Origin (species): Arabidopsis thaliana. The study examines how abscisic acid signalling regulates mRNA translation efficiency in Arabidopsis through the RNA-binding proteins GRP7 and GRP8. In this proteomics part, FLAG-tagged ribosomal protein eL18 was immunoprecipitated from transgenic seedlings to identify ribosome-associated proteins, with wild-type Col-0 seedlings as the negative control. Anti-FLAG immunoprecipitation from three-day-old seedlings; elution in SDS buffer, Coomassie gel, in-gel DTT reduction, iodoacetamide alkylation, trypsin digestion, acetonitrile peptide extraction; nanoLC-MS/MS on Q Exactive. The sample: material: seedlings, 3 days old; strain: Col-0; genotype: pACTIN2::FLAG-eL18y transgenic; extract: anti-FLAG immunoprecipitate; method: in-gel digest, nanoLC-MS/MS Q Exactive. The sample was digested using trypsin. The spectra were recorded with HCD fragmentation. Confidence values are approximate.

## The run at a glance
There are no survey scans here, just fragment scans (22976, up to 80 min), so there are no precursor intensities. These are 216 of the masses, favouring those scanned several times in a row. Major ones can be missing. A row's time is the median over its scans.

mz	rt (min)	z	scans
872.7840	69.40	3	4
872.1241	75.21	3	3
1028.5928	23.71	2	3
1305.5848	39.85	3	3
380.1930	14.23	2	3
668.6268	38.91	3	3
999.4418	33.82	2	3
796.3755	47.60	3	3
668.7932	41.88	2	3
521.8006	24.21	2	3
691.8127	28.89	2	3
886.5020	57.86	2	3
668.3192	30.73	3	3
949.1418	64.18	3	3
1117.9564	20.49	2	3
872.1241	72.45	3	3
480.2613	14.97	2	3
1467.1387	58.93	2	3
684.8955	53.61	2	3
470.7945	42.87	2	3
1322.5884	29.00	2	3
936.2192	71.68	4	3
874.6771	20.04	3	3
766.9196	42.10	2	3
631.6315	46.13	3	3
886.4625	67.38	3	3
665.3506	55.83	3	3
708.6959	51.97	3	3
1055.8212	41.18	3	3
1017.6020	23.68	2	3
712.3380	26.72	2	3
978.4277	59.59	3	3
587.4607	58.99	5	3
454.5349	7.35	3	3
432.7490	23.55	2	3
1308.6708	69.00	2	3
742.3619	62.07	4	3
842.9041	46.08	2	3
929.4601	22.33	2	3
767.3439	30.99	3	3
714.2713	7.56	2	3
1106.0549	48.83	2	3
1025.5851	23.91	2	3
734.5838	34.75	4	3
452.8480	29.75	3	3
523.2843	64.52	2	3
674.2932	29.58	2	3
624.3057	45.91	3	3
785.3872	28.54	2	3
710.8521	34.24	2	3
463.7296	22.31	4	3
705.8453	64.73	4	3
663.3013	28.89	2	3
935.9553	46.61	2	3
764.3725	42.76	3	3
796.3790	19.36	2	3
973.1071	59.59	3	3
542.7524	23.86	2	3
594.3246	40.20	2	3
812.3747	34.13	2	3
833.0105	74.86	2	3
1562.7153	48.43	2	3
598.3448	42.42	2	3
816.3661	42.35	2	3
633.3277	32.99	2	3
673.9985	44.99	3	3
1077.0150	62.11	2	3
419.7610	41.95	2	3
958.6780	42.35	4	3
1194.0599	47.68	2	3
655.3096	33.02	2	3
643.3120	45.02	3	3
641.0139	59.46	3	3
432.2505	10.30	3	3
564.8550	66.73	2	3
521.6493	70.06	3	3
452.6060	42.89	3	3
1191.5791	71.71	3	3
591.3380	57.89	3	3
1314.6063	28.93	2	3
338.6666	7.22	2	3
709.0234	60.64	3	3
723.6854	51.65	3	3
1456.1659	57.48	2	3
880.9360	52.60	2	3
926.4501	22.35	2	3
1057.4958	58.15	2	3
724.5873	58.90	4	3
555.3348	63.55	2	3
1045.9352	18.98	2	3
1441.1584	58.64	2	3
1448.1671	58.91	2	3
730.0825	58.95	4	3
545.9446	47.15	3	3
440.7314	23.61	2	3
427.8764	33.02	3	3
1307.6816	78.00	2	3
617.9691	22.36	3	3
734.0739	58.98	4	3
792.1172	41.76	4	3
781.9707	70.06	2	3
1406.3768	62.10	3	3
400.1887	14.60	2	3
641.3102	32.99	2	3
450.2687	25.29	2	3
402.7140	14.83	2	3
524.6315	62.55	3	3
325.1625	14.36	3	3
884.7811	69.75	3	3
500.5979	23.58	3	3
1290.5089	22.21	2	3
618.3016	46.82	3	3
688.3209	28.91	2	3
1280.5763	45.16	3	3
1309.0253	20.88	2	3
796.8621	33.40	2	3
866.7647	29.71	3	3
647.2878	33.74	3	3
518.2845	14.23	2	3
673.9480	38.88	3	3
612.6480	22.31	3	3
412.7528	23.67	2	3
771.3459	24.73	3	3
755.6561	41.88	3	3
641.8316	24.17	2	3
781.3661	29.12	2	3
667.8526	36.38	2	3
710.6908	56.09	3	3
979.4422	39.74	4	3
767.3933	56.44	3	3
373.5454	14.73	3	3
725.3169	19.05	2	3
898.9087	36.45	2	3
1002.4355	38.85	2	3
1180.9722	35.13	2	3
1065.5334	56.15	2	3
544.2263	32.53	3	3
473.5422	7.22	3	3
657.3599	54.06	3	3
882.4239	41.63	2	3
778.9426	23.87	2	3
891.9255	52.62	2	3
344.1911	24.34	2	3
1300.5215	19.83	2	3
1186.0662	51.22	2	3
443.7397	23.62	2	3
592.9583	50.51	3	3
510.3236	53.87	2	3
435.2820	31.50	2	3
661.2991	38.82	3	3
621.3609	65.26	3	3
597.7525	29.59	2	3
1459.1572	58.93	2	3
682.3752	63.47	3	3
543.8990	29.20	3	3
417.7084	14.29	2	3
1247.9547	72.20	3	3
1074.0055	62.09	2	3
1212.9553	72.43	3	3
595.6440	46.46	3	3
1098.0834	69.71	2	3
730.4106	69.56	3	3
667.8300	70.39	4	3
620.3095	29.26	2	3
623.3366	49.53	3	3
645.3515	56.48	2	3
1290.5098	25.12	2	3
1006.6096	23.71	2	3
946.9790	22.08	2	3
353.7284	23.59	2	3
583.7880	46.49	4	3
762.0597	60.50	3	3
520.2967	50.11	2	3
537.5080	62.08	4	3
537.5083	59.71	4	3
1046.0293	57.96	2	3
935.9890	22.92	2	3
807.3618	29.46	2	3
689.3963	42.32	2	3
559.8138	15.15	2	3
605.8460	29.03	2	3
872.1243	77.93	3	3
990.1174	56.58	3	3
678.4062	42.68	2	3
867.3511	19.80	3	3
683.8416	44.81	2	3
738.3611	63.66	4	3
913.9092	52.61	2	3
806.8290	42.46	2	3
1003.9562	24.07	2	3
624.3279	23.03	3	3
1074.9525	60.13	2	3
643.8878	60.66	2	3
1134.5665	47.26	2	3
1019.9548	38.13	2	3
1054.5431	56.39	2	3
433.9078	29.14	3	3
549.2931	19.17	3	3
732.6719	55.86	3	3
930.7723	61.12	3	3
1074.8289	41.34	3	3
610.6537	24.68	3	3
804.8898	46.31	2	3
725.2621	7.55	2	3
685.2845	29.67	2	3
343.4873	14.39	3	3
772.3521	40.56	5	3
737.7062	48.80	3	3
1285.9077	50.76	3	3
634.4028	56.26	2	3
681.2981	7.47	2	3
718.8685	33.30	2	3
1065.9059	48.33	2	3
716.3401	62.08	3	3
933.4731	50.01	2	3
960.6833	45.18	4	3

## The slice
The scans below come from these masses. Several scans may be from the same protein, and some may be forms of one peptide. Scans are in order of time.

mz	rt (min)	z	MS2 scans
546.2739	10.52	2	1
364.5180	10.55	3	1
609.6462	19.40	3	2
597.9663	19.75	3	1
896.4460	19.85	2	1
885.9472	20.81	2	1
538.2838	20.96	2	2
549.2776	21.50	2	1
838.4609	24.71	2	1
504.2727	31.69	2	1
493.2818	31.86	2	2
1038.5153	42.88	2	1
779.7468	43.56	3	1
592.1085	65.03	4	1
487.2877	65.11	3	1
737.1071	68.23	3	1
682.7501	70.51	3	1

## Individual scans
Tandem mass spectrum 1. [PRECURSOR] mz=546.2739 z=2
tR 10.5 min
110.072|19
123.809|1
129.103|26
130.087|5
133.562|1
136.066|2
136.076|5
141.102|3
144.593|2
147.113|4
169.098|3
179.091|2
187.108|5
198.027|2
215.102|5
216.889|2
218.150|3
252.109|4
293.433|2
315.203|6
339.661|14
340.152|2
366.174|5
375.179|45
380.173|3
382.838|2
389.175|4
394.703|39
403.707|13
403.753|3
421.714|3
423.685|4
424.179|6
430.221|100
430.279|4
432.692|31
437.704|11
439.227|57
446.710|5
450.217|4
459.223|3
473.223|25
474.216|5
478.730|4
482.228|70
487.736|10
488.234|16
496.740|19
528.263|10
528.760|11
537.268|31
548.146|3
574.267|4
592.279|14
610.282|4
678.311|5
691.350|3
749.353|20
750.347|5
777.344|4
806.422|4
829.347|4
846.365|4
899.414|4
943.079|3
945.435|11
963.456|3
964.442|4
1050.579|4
Top hit: VDAPVEKPAK + a calcium ion in place of two protons (+37.947 Da) (site open) (prob. 90%)
From: Large ribosomal subunit protein eL6z (RPL6A, Q9FZ76)
What each peak is:
- y1-H2O, 129.10
- y1-NH3, 130.09
- internal-AP-CO, 141.10
- y1, 147.11
- internal-AP, 169.10
- a2, 187.11
- b2, 215.10
- y2, 218.15
- y3, 315.20
- b7-H2O++, 380.17
- b7++, 389.18
- y7-H2O++, 394.70
- y7++, 403.71
- y8-H2O++, 430.22
- b8++, 437.70
- y8++, 439.23
- b9++, 473.22
- y9-H2O++, 487.74
- y9++, 496.74
- prec-H2O++, 537.27
- y5-H2O, 592.28
- y5, 610.28
- y6-H2O, 691.35
- a7, 749.35
- b7, 777.34
- b9, 945.44

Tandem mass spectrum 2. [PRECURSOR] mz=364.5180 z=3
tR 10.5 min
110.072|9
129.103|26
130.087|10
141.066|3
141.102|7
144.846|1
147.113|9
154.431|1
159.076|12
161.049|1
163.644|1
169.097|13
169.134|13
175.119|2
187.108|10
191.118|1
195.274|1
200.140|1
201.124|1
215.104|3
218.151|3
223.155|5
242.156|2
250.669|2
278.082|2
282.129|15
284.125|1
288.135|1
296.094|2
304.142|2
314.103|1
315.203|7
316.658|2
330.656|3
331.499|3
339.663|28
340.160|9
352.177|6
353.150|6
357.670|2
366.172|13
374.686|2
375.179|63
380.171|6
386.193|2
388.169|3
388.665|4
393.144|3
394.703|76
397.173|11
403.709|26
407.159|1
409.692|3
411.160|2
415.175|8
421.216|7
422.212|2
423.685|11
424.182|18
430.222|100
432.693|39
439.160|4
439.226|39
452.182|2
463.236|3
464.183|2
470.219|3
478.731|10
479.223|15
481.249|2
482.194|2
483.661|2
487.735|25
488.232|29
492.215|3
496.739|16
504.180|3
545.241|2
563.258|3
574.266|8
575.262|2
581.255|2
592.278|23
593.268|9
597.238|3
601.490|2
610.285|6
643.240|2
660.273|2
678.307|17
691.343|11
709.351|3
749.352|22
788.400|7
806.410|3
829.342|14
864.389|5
The same neutral mass as scan 1, at another charge and at about the same time. Recurring here: that scan's b2, y1, y2, y3, y5, y7++, y8++ and y9++.
Top hit: VDAPVEKPAK and a calcium ion in place of two protons (+37.947 Da), position not fixed by the fragments (prob. 85%)
From: Large ribosomal subunit protein eL6z (RPL6A, Q9FZ76)
What each peak is:
- y1-H2O, 129.10
- y1-NH3, 130.09
- internal-AP-CO, 141.10
- y1, 147.11
- internal-AP, 169.10
- a2, 187.11
- y2-H2O, 200.14
- y2-NH3, 201.12
- b2, 215.10
- y2, 218.15
- internal-E[Cation:Ca]K-H2O, 278.08
- internal-DAP, 284.13
- internal-E[Cation:Ca]K, 296.09
- y3, 315.20
- y9+++, 331.50
- b7-H2O++, 380.17
- internal-E[Cation:Ca]KP, 393.14
- y7-H2O++, 394.70
- y7++, 403.71
- y8-H2O++, 430.22
- y8++, 439.23
- internal-E[Cation:Ca]KPA, 464.18
- y9-H2O++, 487.74
- y9-NH3++, 488.23
- internal-PVE[Cation:Ca]K, 492.22
- y9++, 496.74
- y5-H2O, 592.28
- y5-NH3, 593.27
- y5, 610.29
- y6-H2O, 691.34
- y6, 709.35
- y7-H2O, 788.40
- y7, 806.41

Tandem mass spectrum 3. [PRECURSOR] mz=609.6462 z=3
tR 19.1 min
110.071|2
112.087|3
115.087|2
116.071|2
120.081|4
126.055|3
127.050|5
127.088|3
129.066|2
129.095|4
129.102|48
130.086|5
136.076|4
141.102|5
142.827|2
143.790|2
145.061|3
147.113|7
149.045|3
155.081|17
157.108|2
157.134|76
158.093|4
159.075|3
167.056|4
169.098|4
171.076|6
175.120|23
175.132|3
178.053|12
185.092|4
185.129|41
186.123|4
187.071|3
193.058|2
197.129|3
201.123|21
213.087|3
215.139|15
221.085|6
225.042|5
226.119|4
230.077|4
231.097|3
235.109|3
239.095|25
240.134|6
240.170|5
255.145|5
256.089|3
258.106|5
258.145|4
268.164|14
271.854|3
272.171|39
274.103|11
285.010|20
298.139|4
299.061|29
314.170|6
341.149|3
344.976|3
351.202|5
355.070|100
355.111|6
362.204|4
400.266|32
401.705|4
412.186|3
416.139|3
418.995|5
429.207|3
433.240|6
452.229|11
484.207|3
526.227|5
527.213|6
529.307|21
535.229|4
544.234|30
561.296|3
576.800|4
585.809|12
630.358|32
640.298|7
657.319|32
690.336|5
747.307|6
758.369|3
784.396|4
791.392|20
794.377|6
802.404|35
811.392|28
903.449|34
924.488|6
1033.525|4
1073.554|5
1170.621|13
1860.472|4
Top hit: KGENDLPGLTD[Carbamidomethyl]TEKPR (prob. 90%)
From: Small ribosomal subunit protein eS6z (RPS6A, O48549)
What each peak is:
- imm(R-NH3), 112.09
- y1-H2O, 157.11
- y1-NH3, 158.09
- b2-NH3, 169.10
- y1, 175.12
- b2, 186.12
- y2-NH3, 255.15
- internal-LPG, 268.16
- y2, 272.17
- b3-NH3, 298.14
- y3, 400.27
- y6++, 401.71
- b4-NH3, 412.19
- internal-GEND, 416.14
- b4, 429.21
- y7++, 452.23
- b5-H2O, 526.23
- b5-NH3, 527.21
- y4, 529.31
- b5, 544.23
- y10-H2O++, 576.80
- y10++, 585.81
- y5, 630.36
- b6-NH3, 640.30
- b6, 657.32
- y6-H2O, 784.40
- b8-NH3, 794.38
- y6, 802.40
- b8, 811.39
- y7, 903.45
- b9, 924.49
- y9, 1073.55
- y10, 1170.62

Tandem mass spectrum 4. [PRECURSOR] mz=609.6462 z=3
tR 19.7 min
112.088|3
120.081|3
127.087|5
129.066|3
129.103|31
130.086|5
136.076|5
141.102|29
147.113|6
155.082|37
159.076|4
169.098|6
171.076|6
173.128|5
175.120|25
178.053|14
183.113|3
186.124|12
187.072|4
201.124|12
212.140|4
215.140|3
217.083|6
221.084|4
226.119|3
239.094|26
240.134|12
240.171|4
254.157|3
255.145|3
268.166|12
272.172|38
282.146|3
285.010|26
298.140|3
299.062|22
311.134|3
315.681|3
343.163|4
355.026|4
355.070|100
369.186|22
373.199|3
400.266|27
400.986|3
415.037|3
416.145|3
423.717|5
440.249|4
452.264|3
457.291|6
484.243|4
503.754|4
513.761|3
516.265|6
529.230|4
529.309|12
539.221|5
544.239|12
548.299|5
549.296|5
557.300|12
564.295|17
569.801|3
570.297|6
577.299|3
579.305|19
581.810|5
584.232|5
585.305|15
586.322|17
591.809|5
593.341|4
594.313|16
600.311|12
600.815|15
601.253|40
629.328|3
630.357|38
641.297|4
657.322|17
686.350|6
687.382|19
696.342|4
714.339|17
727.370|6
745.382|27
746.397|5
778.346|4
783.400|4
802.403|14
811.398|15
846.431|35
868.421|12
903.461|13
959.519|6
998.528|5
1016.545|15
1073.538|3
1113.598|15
Top hit: KGEND[Carbamidomethyl]LPGLTDTEKPR (prob. 40%); alternatively [Carbamidomethyl]-KGENDLPGLTDTEKPR (prob. 25%); alternatively KGE[Carbamidomethyl]NDLPGLTDTEKPR (prob. 10%)
The peaks do not settle the modification site.
From: Small ribosomal subunit protein eS6z (RPS6A, O48549), if the peptide is right
What each peak is for the leading candidate:
- imm(R-NH3), 112.09
- b2-NH3, 169.10
- y1, 175.12
- b2, 186.12
- y2-NH3, 255.15
- internal-LPG, 268.17
- y2, 272.17
- b3-NH3, 298.14
- y5++, 315.68
- y6++, 373.20
- y3, 400.27
- y7++, 423.72
- internal-PGLTD, 484.24
- y4, 529.31
- y10-H2O++, 548.30
- y10++, 557.30
- b5-NH3, 584.23
- b5, 601.25
- y5, 630.36
- b12-NH3++, 641.30
- a6, 686.35
- b6-H2O, 696.34
- b6, 714.34
- y6-H2O, 727.37
- y6, 745.38
- a7, 783.40
- b7, 811.40
- y7, 846.43
- b8, 868.42
- y8, 959.52
- y9-H2O, 998.53
- y9, 1016.55
- y10, 1113.60

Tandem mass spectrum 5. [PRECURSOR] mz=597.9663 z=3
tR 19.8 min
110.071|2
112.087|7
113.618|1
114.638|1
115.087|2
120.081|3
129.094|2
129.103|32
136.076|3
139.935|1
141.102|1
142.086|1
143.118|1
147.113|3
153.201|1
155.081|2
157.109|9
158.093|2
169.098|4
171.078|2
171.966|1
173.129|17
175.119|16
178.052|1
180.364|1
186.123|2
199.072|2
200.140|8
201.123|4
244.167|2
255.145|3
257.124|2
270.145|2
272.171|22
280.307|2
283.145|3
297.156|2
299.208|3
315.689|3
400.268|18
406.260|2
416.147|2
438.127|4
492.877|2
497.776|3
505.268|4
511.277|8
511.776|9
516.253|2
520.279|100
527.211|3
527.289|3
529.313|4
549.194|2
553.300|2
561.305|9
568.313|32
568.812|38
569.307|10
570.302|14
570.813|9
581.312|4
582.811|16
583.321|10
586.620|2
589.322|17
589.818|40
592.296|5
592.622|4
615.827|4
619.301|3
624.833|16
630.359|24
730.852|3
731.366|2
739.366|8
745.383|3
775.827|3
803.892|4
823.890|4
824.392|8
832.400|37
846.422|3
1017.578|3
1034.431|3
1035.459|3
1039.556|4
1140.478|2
Relative to scan 3, this peptide measures about 35.04 Da lighter. Shared peaks include scan 3's b2, y1, y2, y3, y4 and y5.
Top hit: KGENDLPGLTDTEKPR with a sodium ion in place of a proton (+21.982 Da) (unlocalised) (prob. 90%)
From: Small ribosomal subunit protein eS6z (RPS6A, O48549)
What each peak is:
- imm(R-NH3), 112.09
- y1-H2O, 157.11
- y1-NH3, 158.09
- b2-NH3, 169.10
- y1, 175.12
- b2, 186.12
- y2-NH3, 255.15
- y2, 272.17
- b3-H2O, 297.16
- y3, 400.27
- internal-GEND[Cation:Na], 438.13
- y4, 529.31
- b5-NH3, 549.19
- prec-NH3+++, 592.30
- y5, 630.36
- y13-NH3++, 730.85
- y13++, 739.37
- y6, 745.38
- y14++, 803.89
- y15-NH3++, 823.89
- y15++, 832.40
- y7, 846.42

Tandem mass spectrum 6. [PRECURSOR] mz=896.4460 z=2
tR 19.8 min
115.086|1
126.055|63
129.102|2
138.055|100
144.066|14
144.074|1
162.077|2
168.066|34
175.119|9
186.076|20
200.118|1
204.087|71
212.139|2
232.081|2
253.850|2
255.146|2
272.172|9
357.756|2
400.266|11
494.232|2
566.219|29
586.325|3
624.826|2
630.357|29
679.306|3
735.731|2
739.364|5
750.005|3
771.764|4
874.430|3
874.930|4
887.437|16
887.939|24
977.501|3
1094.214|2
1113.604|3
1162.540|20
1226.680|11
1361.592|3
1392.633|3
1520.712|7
Top hit: KGENDLPGLTDTEKPR with a sodium ion in place of a proton (+21.982 Da); the site is not settled (prob. 40%)
From: Small ribosomal subunit protein eS6z (RPS6A, O48549), if the peptide is right
What each peak is:
- y1, 175.12
- y2-NH3, 255.15
- y2, 272.17
- y3, 400.27
- b5, 566.22
- y5, 630.36
- b6, 679.31
- prec-H2O++, 887.44
- prec-NH3++, 887.94
- y10, 1113.60
- b11, 1162.54
- y11, 1226.68
- b13, 1392.63
- b14, 1520.71

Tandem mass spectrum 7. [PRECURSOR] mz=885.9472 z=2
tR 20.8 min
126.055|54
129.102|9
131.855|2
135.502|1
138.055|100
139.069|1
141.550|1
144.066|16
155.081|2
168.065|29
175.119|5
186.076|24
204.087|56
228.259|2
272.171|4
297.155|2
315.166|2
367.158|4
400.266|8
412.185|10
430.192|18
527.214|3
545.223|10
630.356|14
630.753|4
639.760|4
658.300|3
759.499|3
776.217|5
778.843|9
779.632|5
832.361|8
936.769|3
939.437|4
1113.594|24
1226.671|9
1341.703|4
Compared with scan 3, this peptide measures about 56.04 Da lighter. Recurring here: that scan's y1, y2, y3 and y5.
Top hit: KGEN[Deamidated]DLPGLTDTEKPR (prob. 99%)
From: Small ribosomal subunit protein eS6z (RPS6A, O48549)
What each peak is:
- y1, 175.12
- y2, 272.17
- b3-H2O, 297.16
- b3, 315.17
- y3, 400.27
- b4-H2O, 412.19
- b4, 430.19
- b5-H2O, 527.21
- b5, 545.22
- y5, 630.36
- b6, 658.30
- y10, 1113.59
- y11, 1226.67
- y12, 1341.70

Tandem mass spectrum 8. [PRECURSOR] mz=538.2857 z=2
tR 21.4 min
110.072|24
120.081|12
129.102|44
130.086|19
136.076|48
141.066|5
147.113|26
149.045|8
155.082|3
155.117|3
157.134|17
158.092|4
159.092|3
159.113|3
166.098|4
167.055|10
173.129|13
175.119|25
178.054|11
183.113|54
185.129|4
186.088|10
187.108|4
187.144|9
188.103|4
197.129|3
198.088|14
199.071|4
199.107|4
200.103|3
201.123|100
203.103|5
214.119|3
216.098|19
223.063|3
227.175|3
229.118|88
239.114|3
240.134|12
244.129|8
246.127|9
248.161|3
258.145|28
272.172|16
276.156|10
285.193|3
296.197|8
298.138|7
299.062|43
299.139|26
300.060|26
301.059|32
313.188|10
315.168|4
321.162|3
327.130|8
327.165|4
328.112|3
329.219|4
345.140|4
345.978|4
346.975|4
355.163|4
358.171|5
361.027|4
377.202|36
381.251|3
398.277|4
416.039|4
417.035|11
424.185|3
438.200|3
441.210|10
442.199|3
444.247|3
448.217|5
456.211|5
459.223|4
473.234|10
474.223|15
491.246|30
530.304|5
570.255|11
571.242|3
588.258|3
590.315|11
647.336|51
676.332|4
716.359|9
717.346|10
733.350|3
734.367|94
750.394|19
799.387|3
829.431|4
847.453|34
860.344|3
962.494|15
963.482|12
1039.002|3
Top hit: IDISGVNTEK (prob. 99%)
From: Large ribosomal subunit protein eL6z (RPL6A, Q9FZ76)
What each peak is:
- y1-H2O, 129.10
- y1-NH3, 130.09
- y1, 147.11
- internal-NT-CO, 188.10
- internal-NT-H2O, 198.09
- a2, 201.12
- internal-VN, 214.12
- internal-NT, 216.10
- b2, 229.12
- internal-SGV, 244.13
- y2-H2O, 258.15
- y2, 276.16
- y6-H2O++, 315.17
- internal-NTE-H2O, 327.13
- internal-NTE, 345.14
- internal-SGVN, 358.17
- y3, 377.20
- y4-H2O, 473.23
- y4-NH3, 474.22
- y4, 491.25
- y5, 590.32
- y6, 647.34
- y7-H2O, 716.36
- y7-NH3, 717.35
- y7, 734.37
- y8, 847.45

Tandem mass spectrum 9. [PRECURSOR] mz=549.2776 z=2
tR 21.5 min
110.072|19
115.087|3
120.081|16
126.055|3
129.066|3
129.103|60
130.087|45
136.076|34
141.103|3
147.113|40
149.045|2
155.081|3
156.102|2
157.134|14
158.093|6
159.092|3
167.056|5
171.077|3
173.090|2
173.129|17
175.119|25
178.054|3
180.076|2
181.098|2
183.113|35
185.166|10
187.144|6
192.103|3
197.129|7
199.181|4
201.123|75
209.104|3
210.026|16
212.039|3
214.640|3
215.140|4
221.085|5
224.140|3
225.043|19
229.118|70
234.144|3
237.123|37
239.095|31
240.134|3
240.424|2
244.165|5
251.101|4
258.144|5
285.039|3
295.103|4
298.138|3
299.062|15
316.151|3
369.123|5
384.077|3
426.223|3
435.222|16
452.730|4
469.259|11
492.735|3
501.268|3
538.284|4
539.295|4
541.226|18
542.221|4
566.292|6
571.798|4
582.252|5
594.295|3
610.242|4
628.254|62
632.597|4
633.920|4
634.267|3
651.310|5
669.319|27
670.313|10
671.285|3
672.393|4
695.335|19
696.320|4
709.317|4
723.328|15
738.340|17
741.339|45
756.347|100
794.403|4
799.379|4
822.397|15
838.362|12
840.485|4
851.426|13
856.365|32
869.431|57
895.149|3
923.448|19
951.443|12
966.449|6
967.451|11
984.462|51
Against scan 8, the neutral mass is about 21.98 Da heavier. Shared peaks include that scan's b2 and y1. Moved by the same mass: scan 8's y2 to 298.14, y6 to 669.32, y7 to 756.35, y8 to 869.43.
Top hit: IDISGVNTEK + a sodium ion in place of a proton (+21.982 Da) (site open) (prob. 90%)
From: Large ribosomal subunit protein eL6z (RPL6A, Q9FZ76)
What each peak is:
- y1-H2O, 129.10
- y1-NH3, 130.09
- y1, 147.11
- a2, 201.12
- b2, 229.12
- internal-ISG-H2O, 240.13
- internal-ISG, 258.14
- y2, 298.14
- internal-DIS, 316.15
- y8++, 435.22
- y9++, 492.74
- y6-H2O, 651.31
- y6, 669.32
- y7-H2O, 738.34
- y7, 756.35
- y8-H2O, 851.43
- y8, 869.43
- a9, 923.45
- b9, 951.44
- y9-H2O, 966.45
- y9, 984.46

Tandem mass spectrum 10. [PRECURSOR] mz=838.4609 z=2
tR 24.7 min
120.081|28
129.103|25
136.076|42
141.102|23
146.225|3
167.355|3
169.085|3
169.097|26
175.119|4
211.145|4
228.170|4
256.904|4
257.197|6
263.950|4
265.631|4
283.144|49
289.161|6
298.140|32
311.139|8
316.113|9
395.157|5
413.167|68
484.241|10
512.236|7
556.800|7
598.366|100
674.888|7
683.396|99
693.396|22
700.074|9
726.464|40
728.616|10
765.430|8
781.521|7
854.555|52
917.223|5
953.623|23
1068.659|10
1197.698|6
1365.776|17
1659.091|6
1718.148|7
Top hit: FYPAEDVKKPLVNR (prob. 99%)
From: Large ribosomal subunit protein eL6z (RPL6A, Q9FZ76)
What each peak is:
- imm(F), 120.08
- imm(Y), 136.08
- internal-PA-CO, 141.10
- internal-PA, 169.10
- y1, 175.12
- internal-PL, 211.15
- internal-VK, 228.17
- internal-KK, 257.20
- a2, 283.14
- y2, 289.16
- internal-PAE, 298.14
- b2, 311.14
- internal-AED, 316.11
- internal-PAED, 413.17
- internal-PAEDV, 512.24
- y5, 598.37
- y12-NH3++, 674.89
- y12++, 683.40
- y6, 726.46
- y7, 854.56
- y8, 953.62
- y9, 1068.66
- y10, 1197.70
- y12, 1365.78

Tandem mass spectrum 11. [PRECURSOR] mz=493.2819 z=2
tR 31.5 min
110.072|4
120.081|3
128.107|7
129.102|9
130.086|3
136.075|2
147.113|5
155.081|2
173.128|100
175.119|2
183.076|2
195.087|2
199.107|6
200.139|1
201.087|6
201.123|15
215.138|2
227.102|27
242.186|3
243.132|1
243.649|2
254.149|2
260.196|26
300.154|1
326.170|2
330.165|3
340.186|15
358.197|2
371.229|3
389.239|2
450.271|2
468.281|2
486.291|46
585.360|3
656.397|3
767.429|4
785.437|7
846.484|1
Top hit: SIEAVPELK (prob. 99%)
From: Large ribosomal subunit protein eL6z (RPL6A, Q9FZ76)
What each peak is:
- y1-H2O, 129.10
- y1-NH3, 130.09
- y1, 147.11
- a2, 173.13
- internal-EA-H2O, 183.08
- internal-PE-CO, 199.11
- internal-EA, 201.09
- b2, 201.12
- internal-IE-CO, 215.14
- internal-PE, 227.10
- y2-H2O, 242.19
- internal-IE, 243.13
- y4++, 243.65
- y2, 260.20
- internal-EAV, 300.15
- internal-VPE, 326.17
- b3, 330.17
- internal-PEL, 340.19
- y3-H2O, 371.23
- y3, 389.24
- y4-H2O, 468.28
- y4, 486.29
- y5, 585.36
- y6, 656.40
- y7-H2O, 767.43
- y7, 785.44

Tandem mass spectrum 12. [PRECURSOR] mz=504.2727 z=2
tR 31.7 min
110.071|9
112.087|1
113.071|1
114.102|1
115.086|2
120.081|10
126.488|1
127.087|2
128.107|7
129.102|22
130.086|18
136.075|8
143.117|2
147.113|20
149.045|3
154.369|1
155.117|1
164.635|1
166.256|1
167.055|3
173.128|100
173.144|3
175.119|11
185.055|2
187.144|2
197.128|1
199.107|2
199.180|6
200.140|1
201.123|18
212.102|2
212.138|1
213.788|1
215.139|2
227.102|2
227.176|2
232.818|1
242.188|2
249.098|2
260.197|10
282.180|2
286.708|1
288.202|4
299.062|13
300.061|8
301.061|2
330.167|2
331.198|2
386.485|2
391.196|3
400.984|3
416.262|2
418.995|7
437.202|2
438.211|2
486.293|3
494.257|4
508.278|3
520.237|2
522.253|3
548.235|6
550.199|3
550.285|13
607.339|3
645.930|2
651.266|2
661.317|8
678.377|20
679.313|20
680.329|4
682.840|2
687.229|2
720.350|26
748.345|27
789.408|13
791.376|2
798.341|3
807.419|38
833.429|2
Compared with scan 11, this peptide measures about 21.98 Da heavier. Recurring here: that scan's b2, b3, y1 and y2. Moved by the same mass: that scan's y4 to 508.28, y5 to 607.34, y6 to 678.38, y7 to 807.42.
Top hit: SIEAVPELK, carrying a sodium ion in place of a proton (+21.982 Da) at an undetermined site (prob. 90%)
From: Large ribosomal subunit protein eL6z (RPL6A, Q9FZ76)
What each peak is:
- y1-H2O, 129.10
- y1-NH3, 130.09
- y1, 147.11
- a2, 173.13
- internal-VP, 197.13
- b2, 201.12
- y2-H2O, 242.19
- y2, 260.20
- b3, 330.17
- y4, 508.28
- y5, 607.34
- y6, 678.38
- a7, 720.35
- b7, 748.35
- y7-H2O, 789.41
- y7, 807.42

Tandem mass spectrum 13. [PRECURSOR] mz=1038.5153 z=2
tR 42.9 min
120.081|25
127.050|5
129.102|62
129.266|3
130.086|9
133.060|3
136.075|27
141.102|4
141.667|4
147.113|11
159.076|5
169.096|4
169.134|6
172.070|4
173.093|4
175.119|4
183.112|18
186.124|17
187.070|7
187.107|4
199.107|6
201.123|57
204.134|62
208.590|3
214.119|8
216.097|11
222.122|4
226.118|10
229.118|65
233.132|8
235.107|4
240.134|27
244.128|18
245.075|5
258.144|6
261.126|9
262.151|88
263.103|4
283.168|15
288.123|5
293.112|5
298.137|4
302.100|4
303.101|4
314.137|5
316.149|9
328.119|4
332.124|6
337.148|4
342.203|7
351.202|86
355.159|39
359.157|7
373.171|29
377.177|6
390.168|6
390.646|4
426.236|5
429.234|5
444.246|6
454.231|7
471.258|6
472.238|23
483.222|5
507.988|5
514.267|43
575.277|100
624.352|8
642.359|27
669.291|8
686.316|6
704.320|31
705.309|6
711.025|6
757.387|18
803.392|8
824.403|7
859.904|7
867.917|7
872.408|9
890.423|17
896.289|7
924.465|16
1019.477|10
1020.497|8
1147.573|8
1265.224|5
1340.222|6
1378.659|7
Compared with scan 9, this peptide measures about 978.48 Da heavier. Shared peaks include scan 9's b2 and y1. Moved by the same mass, divided by the ion's charge: that scan's y8++ to 924.47 (y16++ here).
Top hit: IDISGVNTEKFDDKYFGK (prob. 99%)
From: Large ribosomal subunit protein eL6z (RPL6A, Q9FZ76)
What each peak is:
- imm(F), 120.08
- y1-H2O, 129.10
- y1-NH3, 130.09
- imm(Y), 136.08
- y1, 147.11
- y2-H2O, 186.12
- y2-NH3, 187.11
- a2, 201.12
- y2, 204.13
- internal-SGV-H2O, 226.12
- b2, 229.12
- internal-ISG-H2O, 240.13
- internal-SGV, 244.13
- internal-ISG, 258.14
- internal-DIS-H2O, 298.14
- internal-DIS, 316.15
- b3, 342.20
- y3, 351.20
- internal-DDK, 359.16
- internal-DISG, 373.17
- b4, 429.23
- y4, 514.27
- y5, 642.36
- y6, 757.39
- y14++, 824.40
- y15++, 867.92
- y7, 872.41
- y16++, 924.47
- y8, 1019.48
- y9, 1147.57

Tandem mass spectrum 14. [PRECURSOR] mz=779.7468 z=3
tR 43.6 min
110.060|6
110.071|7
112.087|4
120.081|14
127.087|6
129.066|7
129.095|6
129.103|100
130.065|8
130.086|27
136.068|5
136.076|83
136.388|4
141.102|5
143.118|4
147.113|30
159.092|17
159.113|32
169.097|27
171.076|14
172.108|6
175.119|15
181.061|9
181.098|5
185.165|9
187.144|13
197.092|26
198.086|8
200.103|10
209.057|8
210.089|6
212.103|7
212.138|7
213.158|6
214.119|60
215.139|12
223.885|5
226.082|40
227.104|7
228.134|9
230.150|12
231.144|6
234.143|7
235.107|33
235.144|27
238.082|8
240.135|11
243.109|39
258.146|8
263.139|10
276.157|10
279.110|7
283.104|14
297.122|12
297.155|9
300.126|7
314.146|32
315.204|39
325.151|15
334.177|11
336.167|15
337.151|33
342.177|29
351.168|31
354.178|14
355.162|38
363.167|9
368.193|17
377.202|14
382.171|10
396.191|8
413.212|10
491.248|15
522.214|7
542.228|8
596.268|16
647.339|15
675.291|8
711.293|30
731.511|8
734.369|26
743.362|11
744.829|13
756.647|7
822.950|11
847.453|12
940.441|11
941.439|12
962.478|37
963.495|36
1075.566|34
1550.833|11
Against scan 8, the neutral mass is about 1261.66 Da heavier. The peaks in common include that scan's y1, y2, y3, y4, y6, y7 and y8.
Top hit: VNQAYVIGTSTKIDISGVNTEK (prob. 99%)
From: Large ribosomal subunit protein eL6z (RPL6A, Q9FZ76)
What each peak is:
- y1-H2O, 129.10
- y1-NH3, 130.09
- imm(Y), 136.08
- y1, 147.11
- b2-NH3, 197.09
- b2, 214.12
- y2-H2O, 258.15
- y2, 276.16
- internal-NQA, 314.15
- b3-NH3, 325.15
- internal-AYV, 334.18
- b3, 342.18
- internal-QAY, 363.17
- y3, 377.20
- b4-NH3, 396.19
- b4, 413.21
- y4, 491.25
- y6, 647.34
- y7, 734.37
- y16-H2O++, 822.95
- y8, 847.45
- y9, 962.48
- y10, 1075.57

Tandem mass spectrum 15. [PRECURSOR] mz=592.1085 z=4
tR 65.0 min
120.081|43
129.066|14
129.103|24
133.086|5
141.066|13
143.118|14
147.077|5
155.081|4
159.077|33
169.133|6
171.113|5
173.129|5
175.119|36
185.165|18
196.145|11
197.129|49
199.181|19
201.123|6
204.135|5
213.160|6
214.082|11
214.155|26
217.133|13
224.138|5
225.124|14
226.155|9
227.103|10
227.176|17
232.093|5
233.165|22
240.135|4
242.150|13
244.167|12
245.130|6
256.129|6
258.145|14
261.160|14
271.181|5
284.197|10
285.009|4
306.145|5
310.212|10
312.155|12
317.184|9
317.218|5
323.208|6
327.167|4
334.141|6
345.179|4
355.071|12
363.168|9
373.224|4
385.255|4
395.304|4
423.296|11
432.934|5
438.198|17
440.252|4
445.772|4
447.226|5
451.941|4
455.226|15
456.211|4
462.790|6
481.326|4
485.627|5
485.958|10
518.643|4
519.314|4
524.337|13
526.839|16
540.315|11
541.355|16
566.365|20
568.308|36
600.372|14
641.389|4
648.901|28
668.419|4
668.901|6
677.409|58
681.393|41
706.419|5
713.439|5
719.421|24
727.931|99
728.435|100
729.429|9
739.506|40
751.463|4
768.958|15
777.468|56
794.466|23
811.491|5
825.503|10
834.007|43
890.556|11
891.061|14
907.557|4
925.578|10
Top hit: QLSSGLLLVTGPFKINGVPLRR (prob. 99%)
From: Large ribosomal subunit protein eL6z (RPL6A, Q9FZ76)
What each peak is:
- imm(F), 120.08
- internal-TG-H2O, 141.07
- internal-GL-CO, 143.12
- internal-GP, 155.08
- internal-TG, 159.08
- internal-VP-CO, 169.13
- internal-GL, 171.11
- internal-LS-CO, 173.13
- y1, 175.12
- internal-LV-CO, 185.17
- internal-VP, 197.13
- internal-LL-CO, 199.18
- internal-LS, 201.12
- internal-LV, 213.16
- internal-SSG-H2O, 214.08
- a2, 214.16
- internal-PF-CO, 217.13
- b2-H2O, 224.14
- b2-NH3, 225.12
- internal-LL, 227.18
- internal-SSG, 232.09
- internal-SGL-H2O, 240.14
- b2, 242.15
- internal-PF, 245.13
- internal-TGP, 256.13
- internal-SGL, 258.15
- y4++, 271.18
- internal-GLL, 284.20
- internal-VPL, 310.21
- b3-NH3, 312.16
- internal-LSSG, 345.18
- internal-PFK, 373.22
- y11+++, 432.93
- y12+++, 451.94
- b5-H2O, 455.23
- b5-NH3, 456.21
- y8++, 462.79
- y13+++, 485.63
- y14+++, 518.64
- y4-NH3, 524.34
- y9++, 526.84
- y4, 541.36
- b6-H2O, 568.31
- y10++, 600.37
- y11++, 648.90
- y12-NH3++, 668.90
- y12++, 677.41
- b7-H2O, 681.39
- y13-NH3++, 719.42
- y13++, 727.93
- y13++ isotope, 728.44
- b15-H2O++, 768.96
- y14++, 777.47
- y7, 811.49
- y15-NH3++, 825.50
- y15++, 834.01
- y16++, 890.56
- y16++ isotope, 891.06
- y8-NH3, 907.56

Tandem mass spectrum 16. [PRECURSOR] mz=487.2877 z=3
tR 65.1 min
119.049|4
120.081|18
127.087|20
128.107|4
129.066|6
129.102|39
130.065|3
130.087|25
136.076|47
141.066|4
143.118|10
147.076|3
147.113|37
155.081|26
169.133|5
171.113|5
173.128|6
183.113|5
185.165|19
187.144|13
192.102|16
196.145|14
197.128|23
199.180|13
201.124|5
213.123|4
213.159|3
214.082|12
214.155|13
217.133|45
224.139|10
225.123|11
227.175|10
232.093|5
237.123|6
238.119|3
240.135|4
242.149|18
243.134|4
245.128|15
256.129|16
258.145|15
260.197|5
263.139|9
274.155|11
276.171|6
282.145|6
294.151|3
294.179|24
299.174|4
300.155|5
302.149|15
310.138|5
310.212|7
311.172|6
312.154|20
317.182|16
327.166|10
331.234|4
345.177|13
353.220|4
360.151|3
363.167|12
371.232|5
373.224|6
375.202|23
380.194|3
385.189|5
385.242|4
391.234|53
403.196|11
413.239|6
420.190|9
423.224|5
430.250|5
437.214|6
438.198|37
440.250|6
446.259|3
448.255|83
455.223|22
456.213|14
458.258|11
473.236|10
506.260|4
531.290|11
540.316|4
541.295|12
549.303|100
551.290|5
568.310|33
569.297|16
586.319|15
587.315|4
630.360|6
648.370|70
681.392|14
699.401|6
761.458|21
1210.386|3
Top hit: QLSSGLLLVTGPFK (prob. 99%)
From: Large ribosomal subunit protein eL6z (RPL6A, Q9FZ76)
What each peak is:
- imm(F), 120.08
- internal-GP-CO, 127.09
- y1-H2O, 129.10
- y1-NH3, 130.09
- internal-GL-CO, 143.12
- y1, 147.11
- internal-GP, 155.08
- internal-GL, 171.11
- internal-LS-CO, 173.13
- internal-LS-H2O, 183.11
- internal-LV-CO, 185.17
- internal-LL-CO, 199.18
- internal-LS, 201.12
- internal-LV, 213.16
- internal-SSG-H2O, 214.08
- a2, 214.16
- internal-PF-CO, 217.13
- b2-H2O, 224.14
- b2-NH3, 225.12
- internal-LL, 227.18
- internal-SSG, 232.09
- internal-TGP-H2O, 238.12
- internal-SGL-H2O, 240.14
- b2, 242.15
- internal-PF, 245.13
- internal-TGP, 256.13
- internal-SGL, 258.15
- y2-H2O, 276.17
- y2, 294.18
- internal-GPF, 302.15
- b3-H2O, 311.17
- b3-NH3, 312.15
- internal-LSSG, 345.18
- y3-H2O, 373.22
- y3, 391.23
- internal-TGPF, 403.20
- y4, 448.26
- b5-H2O, 455.22
- b5-NH3, 456.21
- b5, 473.24
- y5-H2O, 531.29
- y5, 549.30
- b6-H2O, 568.31
- b6-NH3, 569.30
- b6, 586.32
- y6-H2O, 630.36
- y6, 648.37
- b7-H2O, 681.39
- b7, 699.40
- y7, 761.46

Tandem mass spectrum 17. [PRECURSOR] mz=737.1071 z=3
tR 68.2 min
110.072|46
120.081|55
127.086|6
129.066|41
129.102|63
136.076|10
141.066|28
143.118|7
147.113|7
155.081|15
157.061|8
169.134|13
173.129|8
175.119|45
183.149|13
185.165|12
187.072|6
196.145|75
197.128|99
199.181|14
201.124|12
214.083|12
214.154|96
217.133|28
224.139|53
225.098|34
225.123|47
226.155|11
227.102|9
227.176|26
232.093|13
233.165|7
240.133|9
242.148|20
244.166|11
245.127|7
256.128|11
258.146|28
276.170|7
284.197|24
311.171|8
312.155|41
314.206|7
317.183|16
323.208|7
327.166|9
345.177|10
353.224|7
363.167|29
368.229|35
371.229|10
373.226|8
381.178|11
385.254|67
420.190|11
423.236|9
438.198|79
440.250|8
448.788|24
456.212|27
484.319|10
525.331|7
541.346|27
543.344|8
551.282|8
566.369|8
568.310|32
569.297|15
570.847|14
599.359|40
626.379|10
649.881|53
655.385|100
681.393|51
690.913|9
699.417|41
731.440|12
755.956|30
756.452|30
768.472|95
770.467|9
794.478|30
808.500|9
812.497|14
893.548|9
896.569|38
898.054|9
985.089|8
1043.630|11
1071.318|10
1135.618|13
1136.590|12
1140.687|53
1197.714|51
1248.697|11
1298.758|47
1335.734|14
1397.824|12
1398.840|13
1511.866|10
Relative to scan 15, the neutral mass is about 156.11 Da lighter. Recurring here: scan 15's b2 and y1. Shifted by that mass, divided by the ion's charge: that scan's y4 to 385.25 (y3 here), y7 to 655.39 (y6 here), y9++ to 448.79 (y8++ here), y11++ to 570.85 (y10++ here), y12++ to 599.36 (y11++ here).
Top hit: QLSSGLLLVTGPFKINGVPLR (prob. 99%)
From: Large ribosomal subunit protein eL6z (RPL6A, Q9FZ76)
What each peak is:
- imm(F), 120.08
- internal-GP-CO, 127.09
- internal-GP, 155.08
- internal-VP-CO, 169.13
- internal-LS-CO, 173.13
- y1, 175.12
- internal-VP, 197.13
- internal-LL-CO, 199.18
- internal-LS, 201.12
- internal-SSG-H2O, 214.08
- a2, 214.15
- internal-PF-CO, 217.13
- b2-H2O, 224.14
- b2-NH3, 225.12
- internal-LL, 227.18
- internal-SSG, 232.09
- internal-SGL-H2O, 240.13
- b2, 242.15
- internal-PF, 245.13
- internal-TGP, 256.13
- internal-SGL, 258.15
- internal-FK, 276.17
- internal-GLL, 284.20
- b3-H2O, 311.17
- b3-NH3, 312.16
- internal-LVT, 314.21
- internal-LSSG, 345.18
- y3-NH3, 368.23
- internal-SGLL, 371.23
- internal-PFK, 373.23
- y3, 385.25
- y8++, 448.79
- b5-NH3, 456.21
- y4, 484.32
- y5, 541.35
- b6-H2O, 568.31
- b6-NH3, 569.30
- y10++, 570.85
- y11++, 599.36
- y12++, 649.88
- y6, 655.39
- b7-H2O, 681.39
- y13-NH3++, 690.91
- prec-NH3+++, 731.44
- y14++, 755.96
- y14++ isotope, 756.45
- y7, 768.47
- b8-H2O, 794.48
- b8, 812.50
- b9-H2O, 893.55
- y8, 896.57
- y9, 1043.63
- y10, 1140.69
- y11, 1197.71
- y12, 1298.76
- y13, 1397.82

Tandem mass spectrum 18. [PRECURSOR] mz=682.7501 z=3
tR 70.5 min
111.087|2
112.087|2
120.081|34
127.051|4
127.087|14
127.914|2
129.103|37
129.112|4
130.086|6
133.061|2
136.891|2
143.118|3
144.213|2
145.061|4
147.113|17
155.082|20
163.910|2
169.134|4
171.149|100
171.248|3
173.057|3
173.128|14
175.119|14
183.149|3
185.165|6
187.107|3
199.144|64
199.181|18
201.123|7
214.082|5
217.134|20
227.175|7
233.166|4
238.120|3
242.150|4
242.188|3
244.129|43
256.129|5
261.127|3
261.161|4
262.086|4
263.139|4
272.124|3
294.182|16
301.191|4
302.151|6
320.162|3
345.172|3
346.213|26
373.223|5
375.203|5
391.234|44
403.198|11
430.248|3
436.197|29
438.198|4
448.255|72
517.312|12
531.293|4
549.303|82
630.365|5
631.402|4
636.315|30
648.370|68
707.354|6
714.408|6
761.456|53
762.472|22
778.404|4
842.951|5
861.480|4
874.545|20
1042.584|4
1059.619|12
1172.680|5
Against scan 16, the neutral mass is about 586.39 Da heavier. Recurring here: that scan's y1, y2, y3, y4, y5, y6 and y7. Shifted by that mass: that scan's b5 to 1059.62 (b10 here).
Top hit: VVFLKQLSSGLLLVTGPFK (prob. 99%)
From: Large ribosomal subunit protein eL6z (RPL6A, Q9FZ76)
What each peak is:
- imm(F), 120.08
- internal-SG-H2O, 127.05
- internal-GP-CO, 127.09
- y1-H2O, 129.10
- y1-NH3, 130.09
- internal-SG, 145.06
- y1, 147.11
- internal-GP, 155.08
- a2, 171.15
- internal-LS-CO, 173.13
- b2, 199.14
- internal-LL-CO, 199.18
- internal-LS, 201.12
- internal-LL, 227.18
- internal-FL-CO, 233.17
- internal-TGP-H2O, 238.12
- internal-QL, 242.15
- internal-LK, 242.19
- internal-TGP, 256.13
- internal-FL, 261.16
- y2, 294.18
- internal-GPF, 302.15
- b3, 346.21
- y3-H2O, 373.22
- y3, 391.23
- internal-TGPF, 403.20
- y4-H2O, 430.25
- y4, 448.26
- internal-FLKQ, 517.31
- y5-H2O, 531.29
- y5, 549.30
- y6-H2O, 630.37
- y6, 648.37
- y7, 761.46
- y8, 874.55
- b10-NH3, 1042.58
- b10, 1059.62

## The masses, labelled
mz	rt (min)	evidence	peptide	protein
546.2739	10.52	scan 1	VDAPVEKPAK + a calcium ion in place of two protons (+37.947 Da) (site open)	RPL6A
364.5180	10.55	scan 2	VDAPVEKPAK with a calcium ion in place of two protons (+37.947 Da); the site is not settled	RPL6A
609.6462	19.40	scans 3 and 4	KGENDLPGLTD[Carbamidomethyl]TEKPR	RPS6A
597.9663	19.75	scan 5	KGENDLPGLTDTEKPR plus a sodium ion in place of a proton (+21.982 Da), site not determined	RPS6A
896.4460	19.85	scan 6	KGENDLPGLTDTEKPR plus a sodium ion in place of a proton (+21.982 Da), site not determined (only a guess)	RPS6A, if the peptide is right
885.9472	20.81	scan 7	KGEN[Deamidated]DLPGLTDTEKPR	RPS6A
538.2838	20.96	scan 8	IDISGVNTEK	RPL6A
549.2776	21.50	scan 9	IDISGVNTEK with a sodium ion in place of a proton (+21.982 Da); the site is not settled	RPL6A
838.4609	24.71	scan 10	FYPAEDVKKPLVNR	RPL6A
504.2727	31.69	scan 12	SIEAVPELK with a sodium ion in place of a proton (+21.982 Da); the site is not settled	RPL6A
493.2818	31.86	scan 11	SIEAVPELK	RPL6A
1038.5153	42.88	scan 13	IDISGVNTEKFDDKYFGK	RPL6A
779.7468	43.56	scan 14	VNQAYVIGTSTKIDISGVNTEK	RPL6A
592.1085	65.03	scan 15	QLSSGLLLVTGPFKINGVPLRR	RPL6A
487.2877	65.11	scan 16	QLSSGLLLVTGPFK	RPL6A
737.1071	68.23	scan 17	QLSSGLLLVTGPFKINGVPLR	RPL6A
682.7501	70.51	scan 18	VVFLKQLSSGLLLVTGPFK	RPL6A

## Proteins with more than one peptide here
- Scans 1, 2, 8, 9, 10, 11, 12, 13, 14, 15, 16, 17 and 18: 10 peptides of Large ribosomal subunit protein eL6z (RPL6A, Q9FZ76). These scans cover residues 54-77, 107-163 and 205-213 of its 233 residues.